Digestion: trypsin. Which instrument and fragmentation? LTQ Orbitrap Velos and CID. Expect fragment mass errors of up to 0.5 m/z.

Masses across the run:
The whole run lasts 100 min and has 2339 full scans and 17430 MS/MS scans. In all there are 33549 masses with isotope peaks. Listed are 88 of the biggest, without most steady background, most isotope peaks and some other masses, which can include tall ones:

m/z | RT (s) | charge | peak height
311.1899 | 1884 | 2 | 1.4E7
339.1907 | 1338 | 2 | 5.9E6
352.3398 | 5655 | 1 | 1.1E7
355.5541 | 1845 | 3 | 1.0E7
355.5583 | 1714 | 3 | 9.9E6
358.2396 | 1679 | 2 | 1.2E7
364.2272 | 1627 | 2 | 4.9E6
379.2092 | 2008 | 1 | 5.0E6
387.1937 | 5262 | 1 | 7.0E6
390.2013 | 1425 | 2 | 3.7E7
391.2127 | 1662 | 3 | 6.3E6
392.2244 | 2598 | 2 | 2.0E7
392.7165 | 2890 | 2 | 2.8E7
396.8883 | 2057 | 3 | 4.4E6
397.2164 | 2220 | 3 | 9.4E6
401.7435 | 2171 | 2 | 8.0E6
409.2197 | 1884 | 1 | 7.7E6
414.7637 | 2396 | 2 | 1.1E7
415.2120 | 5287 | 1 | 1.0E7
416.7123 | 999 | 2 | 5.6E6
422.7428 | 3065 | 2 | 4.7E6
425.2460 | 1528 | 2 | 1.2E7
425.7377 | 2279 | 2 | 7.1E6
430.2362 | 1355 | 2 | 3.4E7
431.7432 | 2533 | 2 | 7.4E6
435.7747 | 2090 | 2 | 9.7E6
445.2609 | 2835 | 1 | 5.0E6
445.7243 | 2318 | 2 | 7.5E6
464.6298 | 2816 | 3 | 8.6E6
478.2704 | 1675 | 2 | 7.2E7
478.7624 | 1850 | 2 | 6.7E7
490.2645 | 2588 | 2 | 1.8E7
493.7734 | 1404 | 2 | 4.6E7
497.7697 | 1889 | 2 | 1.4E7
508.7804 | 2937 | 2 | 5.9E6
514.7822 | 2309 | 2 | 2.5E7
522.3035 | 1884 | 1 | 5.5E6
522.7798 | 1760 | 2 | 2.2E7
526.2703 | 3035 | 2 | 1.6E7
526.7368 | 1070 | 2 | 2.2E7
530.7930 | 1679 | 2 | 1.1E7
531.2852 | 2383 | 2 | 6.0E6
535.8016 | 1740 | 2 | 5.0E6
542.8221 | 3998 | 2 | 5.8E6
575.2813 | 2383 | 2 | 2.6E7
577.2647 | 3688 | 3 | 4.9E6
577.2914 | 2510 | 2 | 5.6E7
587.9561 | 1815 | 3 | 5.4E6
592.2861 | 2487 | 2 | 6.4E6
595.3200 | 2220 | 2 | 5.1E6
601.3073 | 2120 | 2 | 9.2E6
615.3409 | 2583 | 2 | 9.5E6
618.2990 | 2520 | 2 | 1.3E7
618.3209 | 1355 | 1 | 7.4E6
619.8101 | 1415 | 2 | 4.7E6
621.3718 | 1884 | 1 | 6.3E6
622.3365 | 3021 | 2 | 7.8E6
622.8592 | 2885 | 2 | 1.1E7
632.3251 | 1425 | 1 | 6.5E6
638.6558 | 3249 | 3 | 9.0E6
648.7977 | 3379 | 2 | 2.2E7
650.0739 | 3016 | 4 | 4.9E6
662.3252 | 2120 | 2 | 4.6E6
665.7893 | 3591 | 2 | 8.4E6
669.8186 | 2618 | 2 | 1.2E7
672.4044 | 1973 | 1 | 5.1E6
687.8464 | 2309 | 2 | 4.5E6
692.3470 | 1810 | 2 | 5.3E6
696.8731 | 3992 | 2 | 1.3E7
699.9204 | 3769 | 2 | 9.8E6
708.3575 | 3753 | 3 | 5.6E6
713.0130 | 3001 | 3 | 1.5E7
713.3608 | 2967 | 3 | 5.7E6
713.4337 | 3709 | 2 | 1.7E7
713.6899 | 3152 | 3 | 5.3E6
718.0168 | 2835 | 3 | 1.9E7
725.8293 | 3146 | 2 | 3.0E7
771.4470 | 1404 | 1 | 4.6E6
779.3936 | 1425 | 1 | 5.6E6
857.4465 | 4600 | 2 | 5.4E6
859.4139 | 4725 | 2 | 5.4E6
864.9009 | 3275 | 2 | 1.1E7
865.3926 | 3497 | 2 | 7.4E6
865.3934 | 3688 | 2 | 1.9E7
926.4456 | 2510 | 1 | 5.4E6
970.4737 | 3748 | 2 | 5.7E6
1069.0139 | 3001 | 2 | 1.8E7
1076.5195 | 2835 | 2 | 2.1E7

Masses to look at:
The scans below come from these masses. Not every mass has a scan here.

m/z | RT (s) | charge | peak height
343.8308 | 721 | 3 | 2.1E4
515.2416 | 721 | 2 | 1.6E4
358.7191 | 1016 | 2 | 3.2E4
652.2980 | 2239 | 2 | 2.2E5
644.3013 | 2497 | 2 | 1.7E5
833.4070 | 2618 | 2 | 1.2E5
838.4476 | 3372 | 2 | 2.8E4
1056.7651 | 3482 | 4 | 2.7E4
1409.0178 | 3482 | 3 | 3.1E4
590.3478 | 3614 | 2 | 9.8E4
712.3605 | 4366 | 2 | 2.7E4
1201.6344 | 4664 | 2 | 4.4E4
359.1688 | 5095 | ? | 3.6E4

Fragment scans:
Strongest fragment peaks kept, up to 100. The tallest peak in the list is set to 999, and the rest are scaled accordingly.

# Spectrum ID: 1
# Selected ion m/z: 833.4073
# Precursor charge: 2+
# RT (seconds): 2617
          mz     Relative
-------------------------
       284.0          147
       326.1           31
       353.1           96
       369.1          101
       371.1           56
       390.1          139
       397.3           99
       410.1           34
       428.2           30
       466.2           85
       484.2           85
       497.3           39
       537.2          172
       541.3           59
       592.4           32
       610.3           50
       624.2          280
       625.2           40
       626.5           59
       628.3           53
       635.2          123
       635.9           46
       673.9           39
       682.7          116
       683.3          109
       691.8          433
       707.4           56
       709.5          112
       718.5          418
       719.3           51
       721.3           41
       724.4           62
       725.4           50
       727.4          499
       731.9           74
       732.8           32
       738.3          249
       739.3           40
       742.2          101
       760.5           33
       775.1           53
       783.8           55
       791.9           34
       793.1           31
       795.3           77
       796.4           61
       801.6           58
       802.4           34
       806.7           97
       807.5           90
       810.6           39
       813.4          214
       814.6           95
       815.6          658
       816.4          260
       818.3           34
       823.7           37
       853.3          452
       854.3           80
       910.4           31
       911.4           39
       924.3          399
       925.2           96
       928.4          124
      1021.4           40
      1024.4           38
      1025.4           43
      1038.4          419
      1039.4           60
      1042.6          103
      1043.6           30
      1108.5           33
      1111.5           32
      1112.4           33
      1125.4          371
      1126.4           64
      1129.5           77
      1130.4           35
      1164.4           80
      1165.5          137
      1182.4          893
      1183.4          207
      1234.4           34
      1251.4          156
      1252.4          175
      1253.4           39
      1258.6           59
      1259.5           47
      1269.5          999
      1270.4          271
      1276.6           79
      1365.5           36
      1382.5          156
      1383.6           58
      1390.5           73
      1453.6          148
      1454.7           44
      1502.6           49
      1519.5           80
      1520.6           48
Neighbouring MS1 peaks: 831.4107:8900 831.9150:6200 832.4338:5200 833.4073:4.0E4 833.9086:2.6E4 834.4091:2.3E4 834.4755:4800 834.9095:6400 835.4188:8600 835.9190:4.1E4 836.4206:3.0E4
Explained peaks: 284.0 (b3); 369.1 (a4); 390.1 (y3); 397.3 (b4); 466.2 (b5-H2O); 484.2 (b5); 537.2 (y4); 541.3 (b6); 610.3 (b7-H2O); 624.2 (y5); 625.2 (y5 M+1); 628.3 (b7); 635.2 (y12++); 682.7 (y13-H2O++); 691.8 (y13++); 718.5 (y14-H2O++); 724.4 (b8-H2O); 727.4 (y14++); 738.3 (y6); 739.3 (y6 M+1); 742.2 (b8); 783.8 (y15++); 795.3 (b9-H2O); 813.4 (b9); 814.6 (b9 M+1); 853.3 (y7); 854.3 (y7 M+1); 910.4 (b10-H2O); 911.4 (b10-NH3); 924.3 (y8); 925.2 (y8 M+1); 928.4 (b10); 1021.4 (y9-NH3); 1024.4 (b11-H2O); 1025.4 (b11-NH3); 1038.4 (y9); 1039.4 (y9 M+1); 1042.6 (b11); 1043.6 (b11 M+1); 1108.5 (y10-NH3); 1111.5 (b12-H2O); 1112.4 (b12-NH3); 1125.4 (y10); 1126.4 (y10 M+1); 1129.5 (b12); 1130.4 (b12 M+1); 1164.4 (y11-H2O); 1165.5 (y11-NH3); 1182.4 (y11); 1183.4 (y11 M+1); 1251.4 (y12-H2O); 1252.4 (y12-NH3); 1253.4 (y12-NH3 M+1); 1258.6 (b13-H2O); 1269.5 (y12); 1270.4 (y12 M+1); 1276.6 (b13); 1365.5 (y13-NH3); 1382.5 (y13); 1383.6 (y13 M+1); 1390.5 (b14); 1453.6 (y14); 1454.7 (y14 M+1); 1502.6 (b15-NH3); 1519.5 (b15); 1520.6 (b15 M+1)
Proposed peptide: VLALSGSNADNSFNEK (prob. 0.99)

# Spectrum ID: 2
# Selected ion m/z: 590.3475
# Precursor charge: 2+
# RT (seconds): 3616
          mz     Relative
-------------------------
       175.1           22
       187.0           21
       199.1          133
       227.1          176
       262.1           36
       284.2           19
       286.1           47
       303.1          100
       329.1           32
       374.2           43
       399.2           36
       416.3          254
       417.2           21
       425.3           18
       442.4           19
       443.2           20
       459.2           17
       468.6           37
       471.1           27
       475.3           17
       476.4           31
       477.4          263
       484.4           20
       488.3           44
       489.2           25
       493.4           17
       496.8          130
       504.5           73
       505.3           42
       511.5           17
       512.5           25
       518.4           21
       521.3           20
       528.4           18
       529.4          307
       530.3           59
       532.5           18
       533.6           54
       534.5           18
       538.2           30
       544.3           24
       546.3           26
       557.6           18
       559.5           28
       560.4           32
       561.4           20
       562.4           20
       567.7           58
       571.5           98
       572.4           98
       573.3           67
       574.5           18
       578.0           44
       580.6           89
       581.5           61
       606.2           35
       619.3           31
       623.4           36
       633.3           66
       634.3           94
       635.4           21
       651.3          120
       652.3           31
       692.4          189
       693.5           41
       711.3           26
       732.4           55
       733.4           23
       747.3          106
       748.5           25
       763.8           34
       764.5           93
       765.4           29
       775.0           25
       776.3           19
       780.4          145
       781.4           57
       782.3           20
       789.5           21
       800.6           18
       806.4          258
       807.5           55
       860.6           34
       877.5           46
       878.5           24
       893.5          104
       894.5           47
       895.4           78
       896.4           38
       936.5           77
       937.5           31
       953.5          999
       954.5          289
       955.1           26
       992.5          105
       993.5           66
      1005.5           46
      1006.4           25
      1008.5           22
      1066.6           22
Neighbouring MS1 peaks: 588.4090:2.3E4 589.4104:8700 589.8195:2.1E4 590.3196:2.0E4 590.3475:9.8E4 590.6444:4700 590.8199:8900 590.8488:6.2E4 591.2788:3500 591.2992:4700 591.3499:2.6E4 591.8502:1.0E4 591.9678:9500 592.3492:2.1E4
Explained peaks: 175.1 (y1); 199.1 (a2); 227.1 (b2); 286.1 (y2-NH3); 303.1 (y2); 374.2 (b3); 399.2 (y3-NH3); 416.3 (y3); 417.2 (y3 M+1); 477.4 (y7++); 488.3 (b4); 529.4 (y4); 530.3 (y4 M+1); 623.4 (a5); 633.3 (b5-H2O); 634.3 (b5-NH3); 635.4 (b5-NH3 M+1); 651.3 (b5); 652.3 (b5 M+1); 692.4 (y5); 693.5 (y5 M+1); 747.3 (b6-NH3); 748.5 (b6-NH3 M+1); 764.5 (b6); 765.4 (b6 M+1); 806.4 (y6); 807.5 (y6 M+1); 877.5 (b7); 878.5 (b7 M+1); 936.5 (y7-NH3); 937.5 (y7-NH3 M+1); 953.5 (y7); 954.5 (y7 M+1); 1005.5 (b8); 1006.4 (b8 M+1); 1066.6 (y8)
Proposed peptide: IIFNYIIQR (prob. 0.99)

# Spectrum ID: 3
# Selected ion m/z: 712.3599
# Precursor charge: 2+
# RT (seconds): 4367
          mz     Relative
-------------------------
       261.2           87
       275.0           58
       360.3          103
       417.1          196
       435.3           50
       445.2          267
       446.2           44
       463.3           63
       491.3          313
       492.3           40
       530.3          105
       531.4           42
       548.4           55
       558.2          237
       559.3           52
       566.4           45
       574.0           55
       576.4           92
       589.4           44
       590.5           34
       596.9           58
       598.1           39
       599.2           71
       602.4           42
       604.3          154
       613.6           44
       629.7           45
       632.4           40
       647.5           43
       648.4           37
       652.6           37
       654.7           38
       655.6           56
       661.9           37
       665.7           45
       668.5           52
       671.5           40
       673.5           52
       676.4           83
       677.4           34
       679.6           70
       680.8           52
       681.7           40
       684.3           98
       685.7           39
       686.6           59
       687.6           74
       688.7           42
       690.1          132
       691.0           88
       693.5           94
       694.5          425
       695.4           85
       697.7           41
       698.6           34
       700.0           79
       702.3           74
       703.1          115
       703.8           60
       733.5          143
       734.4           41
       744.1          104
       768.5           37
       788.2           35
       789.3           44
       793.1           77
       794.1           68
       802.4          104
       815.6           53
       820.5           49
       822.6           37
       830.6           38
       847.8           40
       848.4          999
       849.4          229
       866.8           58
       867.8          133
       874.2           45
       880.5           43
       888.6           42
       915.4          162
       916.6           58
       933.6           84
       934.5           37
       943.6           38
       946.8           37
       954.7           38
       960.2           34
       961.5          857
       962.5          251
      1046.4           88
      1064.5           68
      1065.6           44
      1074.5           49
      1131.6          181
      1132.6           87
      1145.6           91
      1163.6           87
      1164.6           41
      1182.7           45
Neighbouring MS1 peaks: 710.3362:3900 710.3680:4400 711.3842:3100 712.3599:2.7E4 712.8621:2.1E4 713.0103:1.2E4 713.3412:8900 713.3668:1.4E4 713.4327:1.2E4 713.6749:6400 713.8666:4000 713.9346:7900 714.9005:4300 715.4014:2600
Explained peaks: 261.2 (y2); 275.0 (b2-H2O); 360.3 (y3); 435.3 (a4); 445.2 (b4-H2O); 446.2 (b4-H2O M+1); 463.3 (b4); 491.3 (y4); 492.3 (y4 M+1); 548.4 (a5); 558.2 (b5-H2O); 576.4 (b5); 604.3 (y5); 733.5 (y6); 734.4 (y6 M+1); 802.4 (b7-H2O); 848.4 (y7); 849.4 (y7 M+1); 915.4 (b8-H2O); 916.6 (b8-H2O M+1); 933.6 (b8); 934.5 (b8 M+1); 961.5 (y8); 962.5 (y8 M+1); 1064.5 (b9); 1065.6 (b9 M+1); 1131.6 (y10); 1132.6 (y10 M+1); 1145.6 (b10-H2O); 1163.6 (b10); 1164.6 (b10 M+1)
Proposed peptide: EYGLIDEIMVNK (prob. 0.99)

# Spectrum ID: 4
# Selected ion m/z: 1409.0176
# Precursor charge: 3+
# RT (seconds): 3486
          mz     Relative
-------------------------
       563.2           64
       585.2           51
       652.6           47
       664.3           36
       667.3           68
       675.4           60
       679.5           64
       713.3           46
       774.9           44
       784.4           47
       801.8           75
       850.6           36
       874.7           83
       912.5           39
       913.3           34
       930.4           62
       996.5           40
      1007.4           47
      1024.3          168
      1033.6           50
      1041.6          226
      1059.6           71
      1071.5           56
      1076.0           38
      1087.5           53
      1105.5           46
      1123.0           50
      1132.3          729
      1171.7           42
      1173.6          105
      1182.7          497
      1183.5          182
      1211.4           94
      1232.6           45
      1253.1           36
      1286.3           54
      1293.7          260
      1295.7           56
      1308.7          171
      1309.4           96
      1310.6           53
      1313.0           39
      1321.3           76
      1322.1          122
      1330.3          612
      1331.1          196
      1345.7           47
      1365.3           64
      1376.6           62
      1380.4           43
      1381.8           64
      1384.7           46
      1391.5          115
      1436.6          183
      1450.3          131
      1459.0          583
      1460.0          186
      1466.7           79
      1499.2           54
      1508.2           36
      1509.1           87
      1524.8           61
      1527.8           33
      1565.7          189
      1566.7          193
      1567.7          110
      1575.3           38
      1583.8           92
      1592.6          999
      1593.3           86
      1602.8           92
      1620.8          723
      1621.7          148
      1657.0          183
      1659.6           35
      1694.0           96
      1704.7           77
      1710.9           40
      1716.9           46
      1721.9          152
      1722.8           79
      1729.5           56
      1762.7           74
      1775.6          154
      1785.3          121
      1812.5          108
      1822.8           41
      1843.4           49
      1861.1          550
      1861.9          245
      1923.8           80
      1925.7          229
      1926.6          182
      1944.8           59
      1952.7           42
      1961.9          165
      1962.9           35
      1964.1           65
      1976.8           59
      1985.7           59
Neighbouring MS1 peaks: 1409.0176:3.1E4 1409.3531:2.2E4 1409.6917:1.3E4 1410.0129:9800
Explained peaks: 585.2 (b5); 675.4 (y6); 784.4 (b7); 912.5 (b8); 1024.3 (b9-NH3); 1041.6 (b9); 1087.5 (y10-H2O); 1105.5 (y10); 1132.3 (y21++); 1173.6 (y22-H2O++); 1182.7 (y22++); 1293.7 (y12); 1308.7 (b12); 1330.3 (y25++); 1436.6 (b13); 1459.0 (y27++); 1508.2 (y28++); 1565.7 (b14); 1566.7 (b14 M+1); 1592.6 (y30++); 1602.8 (y15-H2O); 1620.8 (y15); 1621.7 (y15 M+1); 1657.0 (y31++); 1721.9 (y16); 1722.8 (y16 M+1); 1775.6 (b33++); 1785.3 (y33++); 1822.8 (y17); 1861.1 (b17); 1861.9 (b17 M+1); 1923.8 (y18); 1925.7 (b36++); 1961.9 (b18); 1962.9 (b18 M+1)
Proposed peptide: AQQQEAQQEPAVQEPVVTPLETTTPTESTTTEVDNATVR selected as M+1 (prob. 0.85) or other (prob. 0.15)

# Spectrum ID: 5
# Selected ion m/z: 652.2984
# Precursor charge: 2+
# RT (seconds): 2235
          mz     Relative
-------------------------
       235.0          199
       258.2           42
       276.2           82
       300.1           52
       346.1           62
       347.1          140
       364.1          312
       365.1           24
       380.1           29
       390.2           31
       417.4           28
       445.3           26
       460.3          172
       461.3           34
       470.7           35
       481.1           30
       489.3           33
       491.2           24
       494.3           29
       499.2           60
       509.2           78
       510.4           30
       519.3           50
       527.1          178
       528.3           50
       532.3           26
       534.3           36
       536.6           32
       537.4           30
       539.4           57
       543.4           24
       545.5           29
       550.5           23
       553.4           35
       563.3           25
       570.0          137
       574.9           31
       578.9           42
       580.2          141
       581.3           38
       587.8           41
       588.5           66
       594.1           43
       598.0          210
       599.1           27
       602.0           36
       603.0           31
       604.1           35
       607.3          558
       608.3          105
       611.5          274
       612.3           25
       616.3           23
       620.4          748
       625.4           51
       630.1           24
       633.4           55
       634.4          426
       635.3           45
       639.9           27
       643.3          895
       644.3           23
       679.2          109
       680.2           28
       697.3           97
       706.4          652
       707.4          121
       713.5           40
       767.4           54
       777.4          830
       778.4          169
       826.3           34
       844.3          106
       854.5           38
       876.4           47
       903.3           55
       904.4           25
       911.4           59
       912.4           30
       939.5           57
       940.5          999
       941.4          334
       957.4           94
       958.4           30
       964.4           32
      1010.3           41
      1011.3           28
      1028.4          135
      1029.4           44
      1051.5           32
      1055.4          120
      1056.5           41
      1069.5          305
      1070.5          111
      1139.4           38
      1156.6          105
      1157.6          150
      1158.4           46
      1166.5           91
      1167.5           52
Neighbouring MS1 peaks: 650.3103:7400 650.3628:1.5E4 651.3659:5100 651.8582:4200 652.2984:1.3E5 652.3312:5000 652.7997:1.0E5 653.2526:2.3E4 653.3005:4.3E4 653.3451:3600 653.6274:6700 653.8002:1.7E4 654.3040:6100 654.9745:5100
Explained peaks: 235.0 (b2); 258.2 (y2-H2O); 276.2 (y2); 346.1 (b3-H2O); 347.1 (y3); 364.1 (b3); 365.1 (b3 M+1); 460.3 (y4); 461.3 (y4 M+1); 499.2 (a4); 509.2 (b4-H2O); 510.4 (b4-H2O M+1); 527.1 (b4); 580.2 (b5-H2O); 581.3 (b5-H2O M+1); 598.0 (b5); 599.1 (b5 M+1); 607.3 (y5); 608.3 (y5 M+1); 643.3 (p-H2O++); 679.2 (b6-H2O); 680.2 (b6-H2O M+1); 697.3 (b6); 706.4 (y6); 707.4 (y6 M+1); 777.4 (y7); 778.4 (y7 M+1); 826.3 (b7-H2O); 844.3 (b7); 940.5 (y8); 941.4 (y8 M+1); 957.4 (b8); 958.4 (b8 M+1); 1010.3 (b9-H2O); 1011.3 (b9-H2O M+1); 1028.4 (b9); 1029.4 (b9 M+1); 1051.5 (y9-H2O); 1069.5 (y9); 1070.5 (y9 M+1); 1156.6 (y10); 1157.6 (b10); 1158.4 (b10 M+1)
Proposed peptide: M(ox)SEYAVM(ox)LAEK (prob. 0.99)

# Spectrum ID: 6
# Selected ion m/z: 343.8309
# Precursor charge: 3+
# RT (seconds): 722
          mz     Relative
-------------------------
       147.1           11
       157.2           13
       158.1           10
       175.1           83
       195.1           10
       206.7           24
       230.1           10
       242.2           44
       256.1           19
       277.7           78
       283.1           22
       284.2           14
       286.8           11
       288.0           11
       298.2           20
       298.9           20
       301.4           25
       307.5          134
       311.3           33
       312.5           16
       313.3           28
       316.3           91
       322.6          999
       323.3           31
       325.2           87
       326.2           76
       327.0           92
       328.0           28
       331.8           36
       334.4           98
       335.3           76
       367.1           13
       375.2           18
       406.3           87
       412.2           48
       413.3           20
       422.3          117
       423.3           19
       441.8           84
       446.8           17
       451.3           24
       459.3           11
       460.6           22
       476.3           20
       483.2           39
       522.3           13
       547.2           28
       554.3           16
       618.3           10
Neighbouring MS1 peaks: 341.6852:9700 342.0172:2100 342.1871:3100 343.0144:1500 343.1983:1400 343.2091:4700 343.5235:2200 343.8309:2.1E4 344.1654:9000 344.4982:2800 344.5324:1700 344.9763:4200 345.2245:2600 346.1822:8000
Explained peaks: 206.7 (y4++); 242.2 (y5++); 277.7 (y6++); 313.3 (y7++); 323.3 (y3-H2O); 406.3 (y9++); 412.2 (y4); 441.8 (y10++); 476.3 (b5); 483.2 (y5); 547.2 (b6)
Proposed peptide: M(ox)ADAAAAAGHK (prob. 0.99)

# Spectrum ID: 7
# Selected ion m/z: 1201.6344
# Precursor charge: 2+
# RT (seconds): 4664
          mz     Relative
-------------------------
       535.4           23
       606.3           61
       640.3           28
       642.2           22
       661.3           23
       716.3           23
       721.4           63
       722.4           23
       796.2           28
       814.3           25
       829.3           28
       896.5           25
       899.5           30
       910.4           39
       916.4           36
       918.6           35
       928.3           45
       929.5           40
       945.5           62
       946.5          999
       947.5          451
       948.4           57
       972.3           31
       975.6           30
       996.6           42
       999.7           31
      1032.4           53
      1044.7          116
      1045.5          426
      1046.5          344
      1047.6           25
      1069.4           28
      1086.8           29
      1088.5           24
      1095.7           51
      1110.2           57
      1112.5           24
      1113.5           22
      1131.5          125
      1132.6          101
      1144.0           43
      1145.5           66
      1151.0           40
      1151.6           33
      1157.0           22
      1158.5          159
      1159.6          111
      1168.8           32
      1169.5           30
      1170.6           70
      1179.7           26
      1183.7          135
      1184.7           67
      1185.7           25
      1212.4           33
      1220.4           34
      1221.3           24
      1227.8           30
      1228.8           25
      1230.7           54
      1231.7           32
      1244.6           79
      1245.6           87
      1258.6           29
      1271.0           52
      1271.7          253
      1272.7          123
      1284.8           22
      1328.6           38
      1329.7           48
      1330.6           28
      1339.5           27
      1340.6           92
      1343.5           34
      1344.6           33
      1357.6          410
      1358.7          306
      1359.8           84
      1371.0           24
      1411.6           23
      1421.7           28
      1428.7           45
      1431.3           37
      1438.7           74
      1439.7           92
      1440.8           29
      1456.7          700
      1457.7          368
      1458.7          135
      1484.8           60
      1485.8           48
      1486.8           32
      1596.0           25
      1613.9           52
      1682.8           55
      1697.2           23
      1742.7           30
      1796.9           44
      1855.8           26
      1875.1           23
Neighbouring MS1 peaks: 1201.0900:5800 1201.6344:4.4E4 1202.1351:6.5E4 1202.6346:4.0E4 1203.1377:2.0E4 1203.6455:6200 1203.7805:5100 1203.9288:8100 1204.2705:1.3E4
Explained peaks: 606.3 (y6); 661.3 (b6); 721.4 (y7); 722.4 (y7 M+1); 946.5 (y9); 947.5 (y9 M+1); 1032.4 (b10); 1045.5 (y10); 1046.5 (y10 M+1); 1131.5 (b11); 1132.6 (b11 M+1); 1158.5 (y11); 1159.6 (y11 M+1); 1244.6 (b12); 1271.7 (y12); 1272.7 (y12 M+1); 1340.6 (b13-NH3); 1357.6 (b13); 1358.7 (b13 M+1); 1428.7 (a14); 1438.7 (b14-H2O); 1439.7 (b14-NH3); 1440.8 (b14-NH3 M+1); 1456.7 (b14); 1457.7 (b14 M+1); 1484.8 (y15); 1485.8 (y15 M+1); 1613.9 (y16); 1796.9 (b17)
Proposed peptide: VFDGELQEGGVLIVPQN(deam)FAVAAK (prob. 0.80) or VFDGELQEGGVLIVPQ(deam)NFAVAAK (prob. 0.20)
The doubt is over which residue is modified.

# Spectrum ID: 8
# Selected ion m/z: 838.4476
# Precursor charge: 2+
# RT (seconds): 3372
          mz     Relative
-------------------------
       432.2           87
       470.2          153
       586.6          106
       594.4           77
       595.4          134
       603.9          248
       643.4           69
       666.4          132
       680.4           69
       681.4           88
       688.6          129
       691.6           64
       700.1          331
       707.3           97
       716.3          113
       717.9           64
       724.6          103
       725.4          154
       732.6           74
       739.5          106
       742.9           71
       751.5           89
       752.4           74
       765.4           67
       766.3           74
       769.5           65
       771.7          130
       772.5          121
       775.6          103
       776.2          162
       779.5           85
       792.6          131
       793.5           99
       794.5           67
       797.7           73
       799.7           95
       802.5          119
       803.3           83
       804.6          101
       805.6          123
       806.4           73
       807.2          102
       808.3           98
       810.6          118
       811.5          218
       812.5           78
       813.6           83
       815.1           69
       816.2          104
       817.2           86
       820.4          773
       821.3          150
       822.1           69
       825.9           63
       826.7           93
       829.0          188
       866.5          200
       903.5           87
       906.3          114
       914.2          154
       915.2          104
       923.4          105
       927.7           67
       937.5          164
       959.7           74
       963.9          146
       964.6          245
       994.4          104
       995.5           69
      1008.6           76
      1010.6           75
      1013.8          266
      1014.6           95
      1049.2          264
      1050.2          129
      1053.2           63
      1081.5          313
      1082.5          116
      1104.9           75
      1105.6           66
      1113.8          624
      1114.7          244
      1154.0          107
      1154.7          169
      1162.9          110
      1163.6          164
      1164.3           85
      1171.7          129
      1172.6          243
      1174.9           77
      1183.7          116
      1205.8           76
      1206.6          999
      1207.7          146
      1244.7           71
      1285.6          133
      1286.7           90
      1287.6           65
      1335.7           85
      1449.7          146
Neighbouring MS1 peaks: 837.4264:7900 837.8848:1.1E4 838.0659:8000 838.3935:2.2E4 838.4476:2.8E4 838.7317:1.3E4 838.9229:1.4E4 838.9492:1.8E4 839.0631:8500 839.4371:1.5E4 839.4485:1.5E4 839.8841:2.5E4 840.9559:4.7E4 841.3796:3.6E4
Explained peaks: 432.2 (y4); 470.2 (b4); 595.4 (y5); 603.9 (y12++); 666.4 (y6); 725.4 (y14++); 739.5 (b7); 779.5 (y7); 937.5 (y9); 1008.6 (y10); 1010.6 (b10); 1081.5 (b11); 1082.5 (b11 M+1); 1206.6 (y12); 1207.7 (y12 M+1); 1244.7 (b12); 1335.7 (y13); 1449.7 (y14)
Proposed peptide: IINEPTASALAYGLDK (prob. 0.98)

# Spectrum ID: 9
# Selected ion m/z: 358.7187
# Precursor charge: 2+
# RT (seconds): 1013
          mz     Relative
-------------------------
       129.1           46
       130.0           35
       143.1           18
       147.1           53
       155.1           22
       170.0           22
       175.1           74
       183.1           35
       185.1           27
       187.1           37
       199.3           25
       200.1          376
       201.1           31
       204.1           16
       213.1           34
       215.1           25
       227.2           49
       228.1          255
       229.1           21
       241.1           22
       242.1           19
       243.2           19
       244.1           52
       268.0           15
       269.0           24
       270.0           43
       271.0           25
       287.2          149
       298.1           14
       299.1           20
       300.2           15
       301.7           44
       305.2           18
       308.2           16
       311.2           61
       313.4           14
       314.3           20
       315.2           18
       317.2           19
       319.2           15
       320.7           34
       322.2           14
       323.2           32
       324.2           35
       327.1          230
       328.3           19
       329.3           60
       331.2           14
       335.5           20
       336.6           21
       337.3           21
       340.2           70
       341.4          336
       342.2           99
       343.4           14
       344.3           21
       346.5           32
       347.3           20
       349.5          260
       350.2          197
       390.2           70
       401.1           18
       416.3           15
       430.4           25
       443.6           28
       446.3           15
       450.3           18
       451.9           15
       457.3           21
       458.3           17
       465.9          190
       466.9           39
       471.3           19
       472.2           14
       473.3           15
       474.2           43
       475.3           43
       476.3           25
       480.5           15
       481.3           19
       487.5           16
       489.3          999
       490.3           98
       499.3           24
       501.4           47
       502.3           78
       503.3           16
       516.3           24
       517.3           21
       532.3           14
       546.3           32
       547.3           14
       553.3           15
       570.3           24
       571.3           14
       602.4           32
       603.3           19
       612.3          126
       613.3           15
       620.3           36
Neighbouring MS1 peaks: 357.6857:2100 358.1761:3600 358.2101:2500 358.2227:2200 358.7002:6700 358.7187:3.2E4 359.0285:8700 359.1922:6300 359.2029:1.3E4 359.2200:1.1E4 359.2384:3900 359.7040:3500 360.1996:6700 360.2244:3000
Explained peaks: -
Proposed peptide: no peptide assigned

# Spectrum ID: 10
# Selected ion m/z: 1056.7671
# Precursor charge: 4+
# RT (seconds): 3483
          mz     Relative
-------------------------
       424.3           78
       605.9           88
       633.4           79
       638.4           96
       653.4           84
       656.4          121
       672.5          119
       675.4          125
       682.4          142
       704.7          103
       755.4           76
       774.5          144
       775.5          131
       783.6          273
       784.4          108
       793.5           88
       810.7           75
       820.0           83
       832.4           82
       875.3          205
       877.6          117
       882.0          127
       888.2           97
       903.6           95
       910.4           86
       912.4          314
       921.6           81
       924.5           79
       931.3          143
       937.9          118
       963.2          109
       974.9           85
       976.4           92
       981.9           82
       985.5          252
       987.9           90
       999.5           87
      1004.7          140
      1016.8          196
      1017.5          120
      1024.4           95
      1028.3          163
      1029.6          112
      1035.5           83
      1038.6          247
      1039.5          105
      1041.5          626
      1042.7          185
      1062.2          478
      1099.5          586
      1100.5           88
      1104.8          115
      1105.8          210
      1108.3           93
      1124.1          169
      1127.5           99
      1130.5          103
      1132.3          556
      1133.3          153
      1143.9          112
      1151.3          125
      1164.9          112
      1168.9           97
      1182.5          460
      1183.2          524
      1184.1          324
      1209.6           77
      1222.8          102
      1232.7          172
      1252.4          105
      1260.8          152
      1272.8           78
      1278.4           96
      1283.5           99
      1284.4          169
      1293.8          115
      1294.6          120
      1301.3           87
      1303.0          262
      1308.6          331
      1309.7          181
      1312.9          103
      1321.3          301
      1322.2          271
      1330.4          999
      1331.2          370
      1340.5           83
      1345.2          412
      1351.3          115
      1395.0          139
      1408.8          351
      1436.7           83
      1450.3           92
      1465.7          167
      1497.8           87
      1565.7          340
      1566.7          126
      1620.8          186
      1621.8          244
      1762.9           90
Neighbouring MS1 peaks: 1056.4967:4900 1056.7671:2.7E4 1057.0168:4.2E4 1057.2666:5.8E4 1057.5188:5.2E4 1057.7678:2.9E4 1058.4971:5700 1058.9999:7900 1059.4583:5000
Explained peaks: 656.4 (b6); 675.4 (y6); 774.5 (y7); 810.7 (y15++); 912.4 (b8); 1024.4 (b9-NH3); 1041.5 (b9); 1042.7 (b9 M+1); 1132.3 (y21++); 1151.3 (b21++); 1182.5 (y22++); 1209.6 (b11); 1272.8 (y24-H2O++); 1293.8 (y12 or b24-H2O++); 1308.6 (b12); 1309.7 (b12 M+1); 1321.3 (y25-H2O++); 1330.4 (y25++); 1351.3 (b25++); 1395.0 (y26++); 1436.7 (b13); 1565.7 (b14); 1566.7 (b14 M+1); 1620.8 (y15)
Proposed peptide: AQQQEAQQEPAVQEPVVTPLETTTPTESTTTEVDNATVR (prob. 0.90)

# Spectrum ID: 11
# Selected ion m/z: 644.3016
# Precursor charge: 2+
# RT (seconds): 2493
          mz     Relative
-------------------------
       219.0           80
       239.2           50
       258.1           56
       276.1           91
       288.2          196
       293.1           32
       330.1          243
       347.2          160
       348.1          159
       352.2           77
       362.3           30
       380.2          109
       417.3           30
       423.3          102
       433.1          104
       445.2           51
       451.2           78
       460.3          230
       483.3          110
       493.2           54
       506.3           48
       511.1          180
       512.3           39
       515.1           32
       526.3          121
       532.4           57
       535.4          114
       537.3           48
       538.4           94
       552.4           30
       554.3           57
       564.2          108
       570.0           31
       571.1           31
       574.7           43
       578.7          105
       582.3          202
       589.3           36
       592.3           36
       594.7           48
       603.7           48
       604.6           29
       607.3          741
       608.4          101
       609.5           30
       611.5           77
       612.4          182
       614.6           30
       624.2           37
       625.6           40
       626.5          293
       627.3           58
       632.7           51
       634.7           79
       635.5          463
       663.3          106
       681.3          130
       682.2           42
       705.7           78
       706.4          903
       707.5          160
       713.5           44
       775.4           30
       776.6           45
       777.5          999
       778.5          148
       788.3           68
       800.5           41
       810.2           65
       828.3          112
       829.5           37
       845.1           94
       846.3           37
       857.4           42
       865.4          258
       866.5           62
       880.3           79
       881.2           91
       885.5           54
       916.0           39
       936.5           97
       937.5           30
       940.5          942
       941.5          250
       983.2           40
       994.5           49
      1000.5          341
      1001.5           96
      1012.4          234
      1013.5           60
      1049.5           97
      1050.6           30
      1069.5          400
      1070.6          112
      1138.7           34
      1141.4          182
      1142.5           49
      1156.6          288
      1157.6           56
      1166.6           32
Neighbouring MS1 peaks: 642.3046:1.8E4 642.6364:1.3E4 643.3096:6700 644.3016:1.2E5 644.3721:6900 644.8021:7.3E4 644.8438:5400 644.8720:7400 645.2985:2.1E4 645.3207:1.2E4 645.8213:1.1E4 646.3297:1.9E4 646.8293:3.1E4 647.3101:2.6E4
Compared with scan 5, the neutral mass is about 15.99 Da lighter. Shared peaks include scan 5's y3, y4, y5, y6, y7, y8, y9 and y10. Moved by the same mass: scan 5's b2 to 219.0, b3 to 348.1, b4 to 511.1, b5 to 582.3, b6 to 681.3.
Explained peaks: 219.0 (b2); 258.1 (y2-H2O); 276.1 (y2); 330.1 (b3-H2O); 347.2 (y3); 348.1 (b3); 460.3 (y4); 483.3 (a4); 493.2 (b4-H2O); 511.1 (b4); 512.3 (b4 M+1); 535.4 (y9++); 554.3 (a5); 564.2 (b5-H2O); 578.7 (y10++); 582.3 (b5); 589.3 (y5-H2O); 607.3 (y5); 608.4 (y5 M+1); 635.5 (p-H2O++); 663.3 (b6-H2O); 681.3 (b6); 682.2 (b6 M+1); 706.4 (y6); 707.5 (y6 M+1); 777.5 (y7); 778.5 (y7 M+1); 810.2 (b7-H2O); 828.3 (b7); 829.5 (b7 M+1); 940.5 (y8); 941.5 (y8 M+1); 994.5 (b9-H2O); 1012.4 (b9); 1013.5 (b9 M+1); 1069.5 (y9); 1070.6 (y9 M+1); 1141.4 (b10); 1142.5 (b10 M+1); 1156.6 (y10); 1157.6 (y10 M+1)
Proposed peptide: MSEYAVM(ox)LAEK (prob. 0.99)

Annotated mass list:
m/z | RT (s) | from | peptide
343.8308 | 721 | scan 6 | M(ox)ADAAAAAGHK
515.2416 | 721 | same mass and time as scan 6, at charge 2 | M(ox)ADAAAAAGHK
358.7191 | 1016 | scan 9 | unassigned
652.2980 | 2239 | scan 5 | M(ox)SEYAVM(ox)LAEK
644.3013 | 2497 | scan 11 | MSEYAVM(ox)LAEK
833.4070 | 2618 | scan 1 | VLALSGSNADNSFNEK
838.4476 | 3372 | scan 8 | IINEPTASALAYGLDK
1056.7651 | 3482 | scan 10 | AQQQEAQQEPAVQEPVVTPLETTTPTESTTTEVDNATVR
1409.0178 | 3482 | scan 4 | AQQQEAQQEPAVQEPVVTPLETTTPTESTTTEVDNATVR selected as M+1
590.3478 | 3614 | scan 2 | IIFNYIIQR
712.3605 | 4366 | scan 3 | EYGLIDEIMVNK
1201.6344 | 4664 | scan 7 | VFDGELQEGGVLIVPQN(deam)FAVAAK (site uncertain)
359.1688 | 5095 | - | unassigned